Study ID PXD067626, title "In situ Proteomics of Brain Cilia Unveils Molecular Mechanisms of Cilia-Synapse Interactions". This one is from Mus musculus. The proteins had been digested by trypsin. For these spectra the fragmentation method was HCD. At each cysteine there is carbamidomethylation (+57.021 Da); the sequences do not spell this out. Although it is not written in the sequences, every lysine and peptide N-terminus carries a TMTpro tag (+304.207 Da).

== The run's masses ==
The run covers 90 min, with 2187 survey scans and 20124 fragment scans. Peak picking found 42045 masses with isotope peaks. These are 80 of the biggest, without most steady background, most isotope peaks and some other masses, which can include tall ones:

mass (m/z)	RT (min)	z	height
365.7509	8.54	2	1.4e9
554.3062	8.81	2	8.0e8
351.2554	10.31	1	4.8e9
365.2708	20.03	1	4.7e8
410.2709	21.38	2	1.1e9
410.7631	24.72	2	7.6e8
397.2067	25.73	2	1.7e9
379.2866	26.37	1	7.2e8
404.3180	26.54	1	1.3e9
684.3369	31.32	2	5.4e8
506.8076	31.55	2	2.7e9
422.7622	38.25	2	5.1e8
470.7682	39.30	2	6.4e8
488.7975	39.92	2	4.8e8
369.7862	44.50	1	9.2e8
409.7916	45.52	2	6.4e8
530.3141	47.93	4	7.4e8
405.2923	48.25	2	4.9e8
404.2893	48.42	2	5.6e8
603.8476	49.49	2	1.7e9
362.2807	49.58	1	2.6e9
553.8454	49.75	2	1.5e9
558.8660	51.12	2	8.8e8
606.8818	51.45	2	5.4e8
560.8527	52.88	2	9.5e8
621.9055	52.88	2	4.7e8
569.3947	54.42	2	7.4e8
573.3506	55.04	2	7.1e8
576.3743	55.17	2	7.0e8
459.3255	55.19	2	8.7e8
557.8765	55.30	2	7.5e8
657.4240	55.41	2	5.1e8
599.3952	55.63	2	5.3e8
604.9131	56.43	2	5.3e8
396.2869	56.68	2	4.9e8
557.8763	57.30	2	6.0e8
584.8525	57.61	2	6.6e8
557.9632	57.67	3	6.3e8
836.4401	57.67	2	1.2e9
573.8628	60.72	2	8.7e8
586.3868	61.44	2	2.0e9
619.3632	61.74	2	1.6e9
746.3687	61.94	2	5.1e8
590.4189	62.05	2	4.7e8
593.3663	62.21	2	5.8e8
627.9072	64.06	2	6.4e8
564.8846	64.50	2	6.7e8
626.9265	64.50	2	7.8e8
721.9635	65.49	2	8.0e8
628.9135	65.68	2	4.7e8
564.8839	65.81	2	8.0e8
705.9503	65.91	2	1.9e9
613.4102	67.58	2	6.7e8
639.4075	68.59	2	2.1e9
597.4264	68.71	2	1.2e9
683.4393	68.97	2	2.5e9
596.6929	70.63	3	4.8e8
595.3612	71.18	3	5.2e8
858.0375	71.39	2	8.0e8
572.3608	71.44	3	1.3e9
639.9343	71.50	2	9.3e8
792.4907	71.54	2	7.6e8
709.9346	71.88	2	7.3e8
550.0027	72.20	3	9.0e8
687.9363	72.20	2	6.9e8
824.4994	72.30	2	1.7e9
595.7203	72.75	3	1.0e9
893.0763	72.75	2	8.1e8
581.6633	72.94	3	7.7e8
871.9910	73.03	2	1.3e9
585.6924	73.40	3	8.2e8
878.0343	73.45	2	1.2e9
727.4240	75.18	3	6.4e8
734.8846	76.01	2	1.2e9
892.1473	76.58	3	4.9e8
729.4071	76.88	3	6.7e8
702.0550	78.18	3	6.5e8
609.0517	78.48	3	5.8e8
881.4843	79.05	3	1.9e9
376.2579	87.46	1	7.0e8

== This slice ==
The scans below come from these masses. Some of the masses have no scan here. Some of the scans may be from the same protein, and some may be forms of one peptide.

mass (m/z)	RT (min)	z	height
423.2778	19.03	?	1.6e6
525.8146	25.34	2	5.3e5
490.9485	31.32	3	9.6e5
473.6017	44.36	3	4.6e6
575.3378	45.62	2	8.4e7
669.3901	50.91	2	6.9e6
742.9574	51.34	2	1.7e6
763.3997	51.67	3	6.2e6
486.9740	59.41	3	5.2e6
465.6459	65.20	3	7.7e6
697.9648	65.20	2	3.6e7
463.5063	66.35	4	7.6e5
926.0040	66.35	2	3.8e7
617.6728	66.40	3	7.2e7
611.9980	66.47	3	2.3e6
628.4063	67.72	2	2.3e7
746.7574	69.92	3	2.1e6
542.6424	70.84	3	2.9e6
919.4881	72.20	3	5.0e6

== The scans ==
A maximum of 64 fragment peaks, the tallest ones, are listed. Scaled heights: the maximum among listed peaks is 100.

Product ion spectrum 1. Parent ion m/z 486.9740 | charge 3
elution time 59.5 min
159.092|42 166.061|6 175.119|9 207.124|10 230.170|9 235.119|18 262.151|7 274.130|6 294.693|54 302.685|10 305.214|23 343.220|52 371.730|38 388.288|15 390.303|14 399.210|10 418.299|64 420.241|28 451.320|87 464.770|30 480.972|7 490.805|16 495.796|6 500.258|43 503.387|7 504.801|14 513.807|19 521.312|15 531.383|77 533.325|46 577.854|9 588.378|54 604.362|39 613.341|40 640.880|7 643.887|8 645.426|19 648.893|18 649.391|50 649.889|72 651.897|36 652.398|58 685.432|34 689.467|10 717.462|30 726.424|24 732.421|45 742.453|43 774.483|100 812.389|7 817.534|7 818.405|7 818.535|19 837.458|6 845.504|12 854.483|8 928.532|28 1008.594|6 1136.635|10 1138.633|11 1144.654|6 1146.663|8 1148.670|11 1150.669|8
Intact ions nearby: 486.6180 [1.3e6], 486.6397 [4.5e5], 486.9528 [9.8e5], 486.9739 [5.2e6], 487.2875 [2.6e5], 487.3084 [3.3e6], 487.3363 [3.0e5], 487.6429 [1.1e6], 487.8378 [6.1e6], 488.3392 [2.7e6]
Proposed sequence: LIWGPHK
Estimated confidence: firm, 99%
Fragment annotation:
  774.483 b4
  451.320 y1
  531.383 b2
  418.299 b1
  294.693 y2 2+
  588.378 y2
  343.220 y3 2+
  742.453 y4
  159.092 Imm-W
  371.730 y4 2+
  685.432 y3
  717.462 b3
  464.770 y5 2+
  928.532 y5
  305.214 intact tag
  235.119 int PH
  521.312 y6 2+
  390.303 a1
  504.801 b6 2+
  207.124 int PH-CO
  689.467 a3
  503.387 a2
  480.972 precursor-H2O 3+
  495.796 b6-H2O 2+
  1008.594 b6
Likely interfering peptide: DIAQLLTHSR/3 at m/z 486.62, with y1 175.119, y2 262.151, y3 399.210, y4 500.258, b2 533.325, b3 604.362, y5 613.341, y6 726.424, b4 732.421, b5 845.504, y7 854.483

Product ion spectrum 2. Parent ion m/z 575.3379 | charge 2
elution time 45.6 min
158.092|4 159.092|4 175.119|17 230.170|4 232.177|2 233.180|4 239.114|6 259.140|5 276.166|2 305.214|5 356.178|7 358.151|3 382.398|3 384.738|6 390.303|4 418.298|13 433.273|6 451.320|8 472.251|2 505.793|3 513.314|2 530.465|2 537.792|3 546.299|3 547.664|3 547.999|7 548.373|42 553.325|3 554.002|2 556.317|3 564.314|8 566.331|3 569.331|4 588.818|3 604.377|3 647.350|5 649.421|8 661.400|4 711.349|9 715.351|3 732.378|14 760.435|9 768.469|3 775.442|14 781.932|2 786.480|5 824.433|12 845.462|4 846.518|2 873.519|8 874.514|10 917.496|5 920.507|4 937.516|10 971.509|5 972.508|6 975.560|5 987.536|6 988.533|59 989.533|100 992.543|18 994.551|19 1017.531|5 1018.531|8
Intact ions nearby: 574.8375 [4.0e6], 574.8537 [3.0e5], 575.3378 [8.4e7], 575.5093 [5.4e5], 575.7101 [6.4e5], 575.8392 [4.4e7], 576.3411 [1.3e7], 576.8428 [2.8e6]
Proposed sequence: IWGNVTR
Estimated confidence: firm, 98%
Fragment annotation:
  175.119 y1
  775.442 b4
  732.378 y6
  418.298 b1
  874.514 b5
  975.560 b6
  305.214 intact tag
  259.140 y2-NH3
  661.400 b3
  159.092 Imm-W
  158.092 y1-NH3
  390.303 a1
  546.299 y5
  604.377 b2
  566.331 precursor-H2O 2+
  715.351 y6-NH3
  846.518 a5
  276.166 y2
  472.251 y4-NH3

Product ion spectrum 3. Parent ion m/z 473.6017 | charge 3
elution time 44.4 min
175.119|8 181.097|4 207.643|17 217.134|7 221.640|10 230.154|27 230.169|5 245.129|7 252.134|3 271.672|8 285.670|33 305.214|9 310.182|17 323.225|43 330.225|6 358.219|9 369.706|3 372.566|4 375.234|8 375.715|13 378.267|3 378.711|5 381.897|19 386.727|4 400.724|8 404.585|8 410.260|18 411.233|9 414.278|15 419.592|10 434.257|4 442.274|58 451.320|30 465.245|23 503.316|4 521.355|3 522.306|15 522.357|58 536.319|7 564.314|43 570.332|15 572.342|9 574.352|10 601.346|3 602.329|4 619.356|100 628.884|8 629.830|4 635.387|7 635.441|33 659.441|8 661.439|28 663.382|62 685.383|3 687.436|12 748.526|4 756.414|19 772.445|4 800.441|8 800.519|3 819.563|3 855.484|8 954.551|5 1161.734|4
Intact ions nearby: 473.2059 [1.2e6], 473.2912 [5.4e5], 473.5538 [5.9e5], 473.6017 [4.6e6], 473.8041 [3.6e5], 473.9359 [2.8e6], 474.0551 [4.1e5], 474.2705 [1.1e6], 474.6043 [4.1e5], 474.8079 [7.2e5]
Proposed sequence: CVVHPFLSR
Estimated confidence: firm, 99%
Fragment annotation:
  619.356 y5
  663.382 b3
  564.314 b2
  465.245 b1
  756.414 y6
  310.182 y5 2+
  522.306 y4
  305.214 intact tag
  375.234 y3
  175.119 y1
  400.724 b4 2+
  855.484 y7
  800.441 b4
  635.387 a3
  536.319 a2
  954.551 y8
  378.711 y6 2+
  772.445 a4
  602.329 y5-NH3
  369.706 y6-H2O 2+
  601.346 y5-H2O

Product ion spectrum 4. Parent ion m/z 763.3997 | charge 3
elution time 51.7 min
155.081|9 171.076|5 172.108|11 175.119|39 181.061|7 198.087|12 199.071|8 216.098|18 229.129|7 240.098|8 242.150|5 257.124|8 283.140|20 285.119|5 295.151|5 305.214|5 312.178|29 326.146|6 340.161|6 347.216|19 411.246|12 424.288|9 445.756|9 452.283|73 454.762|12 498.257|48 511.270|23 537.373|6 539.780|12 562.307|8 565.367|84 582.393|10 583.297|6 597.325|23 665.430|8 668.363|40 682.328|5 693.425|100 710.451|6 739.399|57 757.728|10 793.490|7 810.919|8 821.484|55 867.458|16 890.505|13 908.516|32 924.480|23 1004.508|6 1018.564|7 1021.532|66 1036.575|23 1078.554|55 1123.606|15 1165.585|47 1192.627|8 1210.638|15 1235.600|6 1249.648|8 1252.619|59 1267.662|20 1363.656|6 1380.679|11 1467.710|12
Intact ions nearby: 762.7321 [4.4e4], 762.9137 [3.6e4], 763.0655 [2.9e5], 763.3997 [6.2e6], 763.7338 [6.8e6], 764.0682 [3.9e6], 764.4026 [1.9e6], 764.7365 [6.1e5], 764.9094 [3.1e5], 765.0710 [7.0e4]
Proposed sequence: FLQQSQSSGPGQAAVWHR
Estimated confidence: firm, 99%
Fragment annotation:
  693.425 b3
  565.367 b2
  452.283 b1
  1021.532 y9
  1252.619 y12
  739.399 y6
  1078.554 y10
  821.484 b4
  498.257 y3
  1165.585 y11
  668.363 y5
  175.119 y1
  908.516 b5
  312.178 y2
  597.325 y4
  1036.575 b6
  924.480 y8
  511.270 y9 2+
  1267.662 b9
  283.140 int PGQ
  216.098 int QS
  867.458 y7
  1123.606 b7
  1210.638 b8
  890.505 b5-H2O
  198.087 int QS-H2O
  539.780 y10 2+
  1467.710 y14
  1380.679 y13
  757.728 precursor-NH3 3+
  155.081 int GP
  424.288 a1
  1249.648 b9-H2O
  1192.627 b8-H2O
  665.430 a3
  257.124 int QQ
  1018.564 b6-H2O
  229.129 int QQ-CO
  793.490 a4
  340.161 int GPGQ
  583.297 y11 2+
  1004.508 y9-NH3
  537.373 a2
  1235.600 y12-NH3
  1363.656 y13-NH3
  295.151 y2-NH3
  242.150 int LQ
  305.214 intact tag
  682.328 y13-NH3 2+

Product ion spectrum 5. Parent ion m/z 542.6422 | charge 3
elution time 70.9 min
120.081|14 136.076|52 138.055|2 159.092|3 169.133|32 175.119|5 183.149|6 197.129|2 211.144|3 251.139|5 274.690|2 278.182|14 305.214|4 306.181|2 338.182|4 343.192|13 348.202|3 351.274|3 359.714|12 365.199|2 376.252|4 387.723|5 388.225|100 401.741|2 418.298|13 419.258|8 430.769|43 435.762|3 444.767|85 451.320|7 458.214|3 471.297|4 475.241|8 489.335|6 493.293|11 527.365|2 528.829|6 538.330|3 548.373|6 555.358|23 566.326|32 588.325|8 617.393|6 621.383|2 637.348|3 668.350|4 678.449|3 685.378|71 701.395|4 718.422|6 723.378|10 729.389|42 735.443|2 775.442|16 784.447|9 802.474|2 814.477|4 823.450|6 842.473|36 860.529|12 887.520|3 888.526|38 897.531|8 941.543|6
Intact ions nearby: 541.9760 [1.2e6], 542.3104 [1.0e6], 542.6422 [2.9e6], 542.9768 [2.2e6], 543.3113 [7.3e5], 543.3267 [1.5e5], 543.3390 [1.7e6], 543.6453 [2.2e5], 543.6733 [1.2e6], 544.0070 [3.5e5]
Proposed sequence: NFYLVPLHYR
Estimated confidence: firm, 99%
Fragment annotation:
  685.378 y5
  136.076 Imm-Y
  729.389 b3
  842.473 b4
  566.326 b2
  120.081 Imm-F
  343.192 y5 2+
  784.447 y6
  897.531 y7
  475.241 y3
  588.325 y4
  419.258 b1
  941.543 b5
  175.119 y1
  338.182 y2
  814.477 a4
  668.350 y5-NH3
  701.395 a3
  305.214 intact tag
  348.202 int PLH
  538.330 a2
  458.214 y3-NH3

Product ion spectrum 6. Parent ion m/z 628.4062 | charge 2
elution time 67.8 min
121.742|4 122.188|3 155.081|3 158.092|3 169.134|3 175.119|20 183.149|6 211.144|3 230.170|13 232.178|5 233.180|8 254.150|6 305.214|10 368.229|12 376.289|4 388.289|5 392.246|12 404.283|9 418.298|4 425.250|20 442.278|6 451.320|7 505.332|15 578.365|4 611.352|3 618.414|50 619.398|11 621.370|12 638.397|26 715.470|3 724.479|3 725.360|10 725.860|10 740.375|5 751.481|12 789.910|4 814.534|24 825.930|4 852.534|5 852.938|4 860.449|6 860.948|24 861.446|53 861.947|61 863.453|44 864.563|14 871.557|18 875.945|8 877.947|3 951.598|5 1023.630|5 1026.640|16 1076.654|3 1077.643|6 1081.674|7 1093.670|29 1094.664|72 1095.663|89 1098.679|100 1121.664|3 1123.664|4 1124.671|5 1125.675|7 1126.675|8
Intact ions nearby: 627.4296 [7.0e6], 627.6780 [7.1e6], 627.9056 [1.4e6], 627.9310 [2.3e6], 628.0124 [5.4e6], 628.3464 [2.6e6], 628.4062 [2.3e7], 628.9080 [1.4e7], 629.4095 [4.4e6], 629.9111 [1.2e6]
Proposed sequence: SLLPVGPIR
Estimated confidence: firm, 99%
Fragment annotation:
  618.414 b3
  638.397 y6
  814.534 b5
  425.250 y4-NH3
  175.119 y1
  871.557 b6
  505.332 b2
  864.563 y8
  621.370 y6-NH3
  368.229 y3-NH3
  751.481 y7
  392.246 b1
  619.398 precursor-H2O 2+
  305.214 intact tag
  442.278 y4
  254.150 int PVG
  715.470 b4
  158.092 y1-NH3

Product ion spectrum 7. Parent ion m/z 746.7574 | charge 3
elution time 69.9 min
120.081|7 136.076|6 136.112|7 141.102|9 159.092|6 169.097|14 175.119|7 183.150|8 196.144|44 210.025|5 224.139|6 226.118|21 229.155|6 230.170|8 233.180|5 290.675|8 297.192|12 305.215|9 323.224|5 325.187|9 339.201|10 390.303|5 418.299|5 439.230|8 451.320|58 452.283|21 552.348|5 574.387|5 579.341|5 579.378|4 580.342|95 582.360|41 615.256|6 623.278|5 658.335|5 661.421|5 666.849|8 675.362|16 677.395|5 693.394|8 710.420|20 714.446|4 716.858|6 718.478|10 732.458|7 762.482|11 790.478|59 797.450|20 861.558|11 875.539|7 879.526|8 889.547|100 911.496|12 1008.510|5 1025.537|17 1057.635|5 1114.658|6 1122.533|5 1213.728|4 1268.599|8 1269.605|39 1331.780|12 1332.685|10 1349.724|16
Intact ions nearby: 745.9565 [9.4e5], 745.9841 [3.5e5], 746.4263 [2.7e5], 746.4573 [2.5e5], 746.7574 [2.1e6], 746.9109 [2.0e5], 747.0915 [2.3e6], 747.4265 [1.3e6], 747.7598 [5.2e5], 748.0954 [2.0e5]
Proposed sequence: FQPLVPAGVNNSQMK
Estimated confidence: firm, 99%
Fragment annotation:
  889.547 b5
  580.342 b2
  790.478 b4
  451.320 y1
  582.360 y2
  452.283 b1
  226.118 int QP
  710.420 y3
  797.450 y4
  1025.537 y6
  675.362 y10 2+
  1349.724 y10
  169.097 int PA
  911.496 y5
  762.482 a4
  339.201 int QPL
  1332.685 y10-NH3
  141.102 int PA-CO
  325.187 int VPAG
  305.215 intact tag
  693.394 y3-NH3
  439.230 int PAGVN
  666.849 y10-NH3 2+
  120.081 Imm-F
  1114.658 b8
  1057.635 b7
  1008.510 y6-NH3
  677.395 b3
  552.348 a2
  1213.728 b9

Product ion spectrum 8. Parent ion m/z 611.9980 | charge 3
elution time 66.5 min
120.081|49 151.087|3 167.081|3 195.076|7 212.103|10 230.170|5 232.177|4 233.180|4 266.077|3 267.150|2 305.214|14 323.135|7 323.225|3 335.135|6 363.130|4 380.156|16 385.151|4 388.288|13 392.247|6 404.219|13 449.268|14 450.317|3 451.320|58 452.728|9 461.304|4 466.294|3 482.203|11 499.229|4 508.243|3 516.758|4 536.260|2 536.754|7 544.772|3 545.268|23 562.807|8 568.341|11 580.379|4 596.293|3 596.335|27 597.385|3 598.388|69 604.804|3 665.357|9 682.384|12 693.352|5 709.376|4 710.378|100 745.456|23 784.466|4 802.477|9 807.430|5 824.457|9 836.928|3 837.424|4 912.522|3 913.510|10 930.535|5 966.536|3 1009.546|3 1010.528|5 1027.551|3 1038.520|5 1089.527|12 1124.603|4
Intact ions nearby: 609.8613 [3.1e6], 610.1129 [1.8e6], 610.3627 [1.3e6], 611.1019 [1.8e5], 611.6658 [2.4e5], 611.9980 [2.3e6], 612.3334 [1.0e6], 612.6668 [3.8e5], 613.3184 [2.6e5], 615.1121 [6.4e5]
Proposed sequence: SGFNPN(-nh3)QGFFK
Estimated confidence: fair, 75%
Fragment annotation:
  710.378 b4
  598.388 y2
  451.320 y1
  120.081 Imm-F
  596.335 b3
  745.456 y3
  380.156 int PN(-nh3)QG
  305.214 intact tag
  449.268 b2
  1089.527 b8
  682.384 a4
  568.341 a3
  913.510 y5-NH3
  212.103 int NP
  802.477 y4
  562.807 y7 2+
  195.076 int PN(-nh3)
  323.135 int PN(-nh3)Q
  392.247 b1
  807.430 b5
  930.535 y5
  1010.528 y6-NH3
  1124.603 y7
  784.466 y4-H2O
  580.379 y2-H2O
  167.081 int PN(-nh3)-CO
  1027.551 y6

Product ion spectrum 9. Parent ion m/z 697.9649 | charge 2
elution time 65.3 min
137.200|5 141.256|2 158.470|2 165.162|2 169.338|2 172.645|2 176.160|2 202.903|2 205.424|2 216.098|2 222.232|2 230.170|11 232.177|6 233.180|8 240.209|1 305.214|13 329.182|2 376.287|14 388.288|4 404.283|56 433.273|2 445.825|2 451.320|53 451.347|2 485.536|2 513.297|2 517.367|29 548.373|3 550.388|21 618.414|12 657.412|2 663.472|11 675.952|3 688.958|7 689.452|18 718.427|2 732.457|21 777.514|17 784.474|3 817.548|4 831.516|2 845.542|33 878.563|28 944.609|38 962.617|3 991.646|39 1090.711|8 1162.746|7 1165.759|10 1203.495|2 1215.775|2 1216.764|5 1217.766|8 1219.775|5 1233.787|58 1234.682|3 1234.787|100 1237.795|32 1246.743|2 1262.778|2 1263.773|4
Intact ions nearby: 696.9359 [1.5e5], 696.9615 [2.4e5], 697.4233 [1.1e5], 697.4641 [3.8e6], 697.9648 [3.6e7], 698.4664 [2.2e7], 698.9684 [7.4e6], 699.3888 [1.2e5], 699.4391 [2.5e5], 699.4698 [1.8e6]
Proposed sequence: VITNLVK
Estimated confidence: firm, 98%
Fragment annotation:
  404.283 b1
  451.320 y1
  991.646 y6
  944.609 b6
  845.542 b5
  517.367 b2
  878.563 y5
  550.388 y2
  732.457 b4
  689.452 precursor-NH3 2+
  777.514 y4
  376.287 a1
  305.214 intact tag
  618.414 b3
  663.472 y3
  688.958 precursor-H2O 2+
  817.548 a5
  216.098 int TN
  329.182 int ITN

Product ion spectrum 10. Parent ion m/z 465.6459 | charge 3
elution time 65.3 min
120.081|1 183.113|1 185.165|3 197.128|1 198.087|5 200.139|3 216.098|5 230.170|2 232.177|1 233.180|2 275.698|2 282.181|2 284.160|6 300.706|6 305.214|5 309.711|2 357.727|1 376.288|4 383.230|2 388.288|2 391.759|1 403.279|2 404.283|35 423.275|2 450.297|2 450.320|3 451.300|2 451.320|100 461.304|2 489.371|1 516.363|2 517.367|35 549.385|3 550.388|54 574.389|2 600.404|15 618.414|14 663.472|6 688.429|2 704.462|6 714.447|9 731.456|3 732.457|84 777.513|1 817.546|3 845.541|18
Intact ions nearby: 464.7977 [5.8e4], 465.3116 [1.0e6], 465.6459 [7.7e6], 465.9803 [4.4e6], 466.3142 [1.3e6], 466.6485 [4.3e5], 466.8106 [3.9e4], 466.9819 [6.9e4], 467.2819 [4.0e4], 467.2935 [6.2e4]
Same neutral mass as scan 9, at another charge and at about the same time. Recurring here: that scan's b2, b3, b4, b5, y1, y2, y3 and y4.
Proposed sequence: VITNLVK
Estimated confidence: firm, 98%
Fragment annotation:
  451.320 y1
  732.457 b4
  550.388 y2
  517.367 b2
  404.283 b1
  845.541 b5
  600.404 b3-H2O
  618.414 b3
  714.447 b4-H2O
  704.462 a4
  663.472 y3
  216.098 int TN
  305.214 intact tag
  198.087 int TN-H2O
  376.288 a1
  817.546 a5
  275.698 y2 2+
  489.371 a2
  777.513 y4

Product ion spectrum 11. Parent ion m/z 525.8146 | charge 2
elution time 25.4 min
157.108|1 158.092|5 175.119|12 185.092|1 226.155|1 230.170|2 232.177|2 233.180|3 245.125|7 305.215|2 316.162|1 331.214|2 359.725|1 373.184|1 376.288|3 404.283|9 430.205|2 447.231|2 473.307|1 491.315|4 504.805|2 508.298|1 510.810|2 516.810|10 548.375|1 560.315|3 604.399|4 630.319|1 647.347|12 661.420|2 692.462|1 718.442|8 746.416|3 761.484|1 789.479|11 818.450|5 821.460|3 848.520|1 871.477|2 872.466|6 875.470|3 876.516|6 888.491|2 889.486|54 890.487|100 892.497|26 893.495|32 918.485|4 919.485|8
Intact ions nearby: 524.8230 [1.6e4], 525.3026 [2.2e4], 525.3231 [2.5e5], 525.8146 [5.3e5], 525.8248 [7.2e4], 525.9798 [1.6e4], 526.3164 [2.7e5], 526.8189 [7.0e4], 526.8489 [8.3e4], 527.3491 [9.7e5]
Proposed sequence: VSLGGASR
Estimated confidence: firm, 99%
Fragment annotation:
  647.347 y7
  175.119 y1
  789.479 b6
  516.810 precursor-H2O 2+
  404.283 b1
  718.442 b5
  245.125 y2-NH3
  876.516 b7
  158.092 y1-NH3
  491.315 b2
  604.399 b3
  560.315 y6
  376.288 a1
  447.231 y5
  661.420 b4
  305.215 intact tag
  430.205 y5-NH3
  761.484 a6
  316.162 y3-NH3
  473.307 b2-H2O
  630.319 y7-NH3
  373.184 y4-NH3
  848.520 a7
  157.108 y1-H2O

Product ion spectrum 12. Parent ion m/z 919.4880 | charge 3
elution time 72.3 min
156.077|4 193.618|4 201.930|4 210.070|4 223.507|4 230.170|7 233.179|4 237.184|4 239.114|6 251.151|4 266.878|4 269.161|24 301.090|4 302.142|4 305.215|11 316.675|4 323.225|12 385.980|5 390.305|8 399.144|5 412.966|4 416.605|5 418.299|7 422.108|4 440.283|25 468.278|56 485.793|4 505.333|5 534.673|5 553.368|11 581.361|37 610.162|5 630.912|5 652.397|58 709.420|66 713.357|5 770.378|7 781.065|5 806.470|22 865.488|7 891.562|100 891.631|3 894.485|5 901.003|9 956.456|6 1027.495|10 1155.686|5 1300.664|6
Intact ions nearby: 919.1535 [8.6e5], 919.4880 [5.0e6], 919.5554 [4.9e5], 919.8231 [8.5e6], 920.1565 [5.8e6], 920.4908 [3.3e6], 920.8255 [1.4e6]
Proposed sequence: none found

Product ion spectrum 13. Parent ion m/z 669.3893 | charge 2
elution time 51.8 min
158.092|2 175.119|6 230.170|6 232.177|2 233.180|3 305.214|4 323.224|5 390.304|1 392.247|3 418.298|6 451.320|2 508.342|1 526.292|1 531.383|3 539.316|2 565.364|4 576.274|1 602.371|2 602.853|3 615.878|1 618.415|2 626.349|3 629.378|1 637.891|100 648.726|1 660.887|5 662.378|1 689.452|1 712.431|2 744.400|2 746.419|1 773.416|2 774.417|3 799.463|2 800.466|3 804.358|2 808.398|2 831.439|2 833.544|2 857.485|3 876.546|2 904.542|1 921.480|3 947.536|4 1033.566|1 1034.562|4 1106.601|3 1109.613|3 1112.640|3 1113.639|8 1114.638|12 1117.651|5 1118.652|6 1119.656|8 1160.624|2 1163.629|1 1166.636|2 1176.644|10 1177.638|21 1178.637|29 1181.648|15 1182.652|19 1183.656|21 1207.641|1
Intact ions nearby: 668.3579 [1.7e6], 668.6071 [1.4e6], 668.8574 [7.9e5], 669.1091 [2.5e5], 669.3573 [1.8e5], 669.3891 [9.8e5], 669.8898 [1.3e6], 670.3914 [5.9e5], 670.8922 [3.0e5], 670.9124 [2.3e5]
Proposed sequence: SFSFGGK
Estimated confidence: fair, 80%
Fragment annotation:
  565.364 y3
  305.214 intact tag
  392.247 b1
  626.349 b3
  712.431 y4
  799.463 y5
  773.416 b4
  539.316 b2
  451.320 y1
  508.342 y2

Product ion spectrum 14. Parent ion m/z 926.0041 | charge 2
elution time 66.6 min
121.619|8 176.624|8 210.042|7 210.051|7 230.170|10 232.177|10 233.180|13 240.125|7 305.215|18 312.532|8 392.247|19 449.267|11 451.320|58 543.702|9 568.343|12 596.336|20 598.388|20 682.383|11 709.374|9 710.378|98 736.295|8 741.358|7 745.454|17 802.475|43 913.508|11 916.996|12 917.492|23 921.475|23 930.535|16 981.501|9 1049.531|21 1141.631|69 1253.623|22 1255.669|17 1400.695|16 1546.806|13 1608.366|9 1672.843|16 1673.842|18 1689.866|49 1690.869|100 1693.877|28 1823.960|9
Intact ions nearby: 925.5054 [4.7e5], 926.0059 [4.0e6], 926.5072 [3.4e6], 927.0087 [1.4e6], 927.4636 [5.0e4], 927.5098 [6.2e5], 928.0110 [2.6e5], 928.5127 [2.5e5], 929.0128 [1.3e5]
Proposed sequence: SGFNPNQGFFK
Estimated confidence: firm, 99%
Fragment annotation:
  710.378 b4
  1141.631 y7
  451.320 y1
  802.475 y4
  921.475 b6
  917.492 precursor-NH3 2+
  1253.623 b9
  1049.531 b7
  596.336 b3
  598.388 y2
  392.247 b1
  305.215 intact tag
  1255.669 y8
  745.454 y3
  930.535 y5
  1400.695 b10
  568.343 a3
  916.996 precursor-H2O 2+
  449.267 b2
  682.383 a4
  913.508 y5-NH3

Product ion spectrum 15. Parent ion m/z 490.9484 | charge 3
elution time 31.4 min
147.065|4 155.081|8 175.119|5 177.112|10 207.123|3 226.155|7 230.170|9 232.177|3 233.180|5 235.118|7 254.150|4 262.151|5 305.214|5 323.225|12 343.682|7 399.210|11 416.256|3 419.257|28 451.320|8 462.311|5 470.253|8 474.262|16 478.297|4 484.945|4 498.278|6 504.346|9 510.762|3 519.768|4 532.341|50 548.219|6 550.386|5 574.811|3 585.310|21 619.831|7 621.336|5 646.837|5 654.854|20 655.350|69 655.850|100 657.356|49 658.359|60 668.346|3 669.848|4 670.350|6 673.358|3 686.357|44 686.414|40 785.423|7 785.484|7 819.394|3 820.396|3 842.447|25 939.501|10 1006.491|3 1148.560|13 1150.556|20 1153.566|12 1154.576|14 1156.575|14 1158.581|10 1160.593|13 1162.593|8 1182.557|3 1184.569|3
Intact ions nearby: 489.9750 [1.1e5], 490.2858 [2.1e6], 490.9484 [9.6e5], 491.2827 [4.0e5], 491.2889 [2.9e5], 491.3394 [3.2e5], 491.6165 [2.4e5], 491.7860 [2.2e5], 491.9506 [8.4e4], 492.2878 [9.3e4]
Proposed sequence: NLPGVTSVHSR
Estimated confidence: firm, 99%
Fragment annotation:
  532.341 b2
  686.357 y6
  686.414 b4
  419.257 b1
  842.447 y8
  585.310 y5
  399.210 y3
  939.501 y9
  504.346 a2
  470.253 y9 2+
  343.682 y6 2+
  785.423 y7
  785.484 b5
  498.278 y4
  175.119 y1
  305.214 intact tag
  262.151 y2
  484.945 precursor-H2O 3+
  254.150 int PGV
  668.346 y6-H2O

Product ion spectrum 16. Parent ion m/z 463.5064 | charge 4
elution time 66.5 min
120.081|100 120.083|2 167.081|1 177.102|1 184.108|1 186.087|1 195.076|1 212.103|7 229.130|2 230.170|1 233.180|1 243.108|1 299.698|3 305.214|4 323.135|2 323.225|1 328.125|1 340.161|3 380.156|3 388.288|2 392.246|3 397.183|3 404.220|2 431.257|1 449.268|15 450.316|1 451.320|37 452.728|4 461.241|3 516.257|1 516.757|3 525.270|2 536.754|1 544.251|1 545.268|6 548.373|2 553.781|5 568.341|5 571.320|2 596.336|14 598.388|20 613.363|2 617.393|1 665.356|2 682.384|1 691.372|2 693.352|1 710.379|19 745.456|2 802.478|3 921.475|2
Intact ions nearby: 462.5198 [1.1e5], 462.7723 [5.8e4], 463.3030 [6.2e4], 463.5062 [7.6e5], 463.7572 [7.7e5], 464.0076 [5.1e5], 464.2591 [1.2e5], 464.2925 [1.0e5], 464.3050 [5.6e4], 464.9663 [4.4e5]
The same neutral mass as scan 14, at another charge and at about the same time. The peaks in common include scan 14's b2, b3, b4, b6, y1, y2, y3 and y4.
Proposed sequence: SGFNPNQGFFK
Estimated confidence: firm, 99%
Fragment annotation:
  120.081 Imm-F
  451.320 y1
  598.388 y2
  710.379 b4
  449.268 b2
  596.336 b3
  212.103 int NP
  568.341 a3
  305.214 intact tag
  299.698 y2 2+
  340.161 int PNQ
  802.478 y4
  397.183 int PNQG
  392.246 b1
  745.456 y3
  921.475 b6
  571.320 y7 2+
  693.352 b4-NH3
  186.087 int QG
  184.108 int NP-CO
  431.257 b2-H2O
  682.384 a4
  544.251 int PNQGF
  243.108 int NQ

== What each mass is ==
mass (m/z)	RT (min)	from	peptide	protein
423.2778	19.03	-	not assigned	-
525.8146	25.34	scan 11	VSLGGASR	Ube3c
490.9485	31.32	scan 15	NLPGVTSVHSR	Psmd13
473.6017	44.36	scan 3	CVVHPFLSR	Vars1
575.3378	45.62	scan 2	IWGNVTR	Vars1
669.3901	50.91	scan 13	SFSFGGK (uncertain)	Sec31a, if the peptide is right
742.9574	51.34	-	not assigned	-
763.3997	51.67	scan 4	FLQQSQSSGPGQAAVWHR	Psmd13
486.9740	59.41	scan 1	LIWGPHK	Sec31a
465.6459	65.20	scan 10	VITNLVK	Ube3c
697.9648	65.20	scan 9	VITNLVK	Ube3c
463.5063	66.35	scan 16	SGFNPNQGFFK	Ube3c
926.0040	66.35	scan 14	SGFNPNQGFFK	Ube3c
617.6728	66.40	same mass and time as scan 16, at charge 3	SGFNPNQGFFK	Ube3c
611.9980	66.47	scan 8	SGFNPN(-nh3)QGFFK (uncertain)	Ube3c, if the peptide is right
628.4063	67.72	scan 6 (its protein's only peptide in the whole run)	SLLPVGPIR	Sirpa (rests on one peptide)
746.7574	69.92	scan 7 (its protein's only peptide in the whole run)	FQPLVPAGVNNSQMK	Kif3c (rests on one peptide)
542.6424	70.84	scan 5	NFYLVPLHYR	Mpv17
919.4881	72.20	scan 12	not assigned	-

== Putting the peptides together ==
- Scans 2 and 3: 2 peptides of Valine--tRNA ligase (Vars1, Q9Z1Q9). These scans cover residues 183-189 and 562-570 of its 1263 residues.
- Scans 4 and 15: 2 peptides of 26S proteasome non-ATPase regulatory subunit 13 (Psmd13, Q9WVJ2). These scans cover residues 7-24 and 144-154 of its 376 residues.
- Scans 9, 10, 11, 14 and 16: 3 peptides of Ubiquitin-protein ligase E3C (Ube3c, Q80U95). These scans cover residues 14-21, 604-610 and 783-793 of its 1083 residues. Scan 8 may belong here too.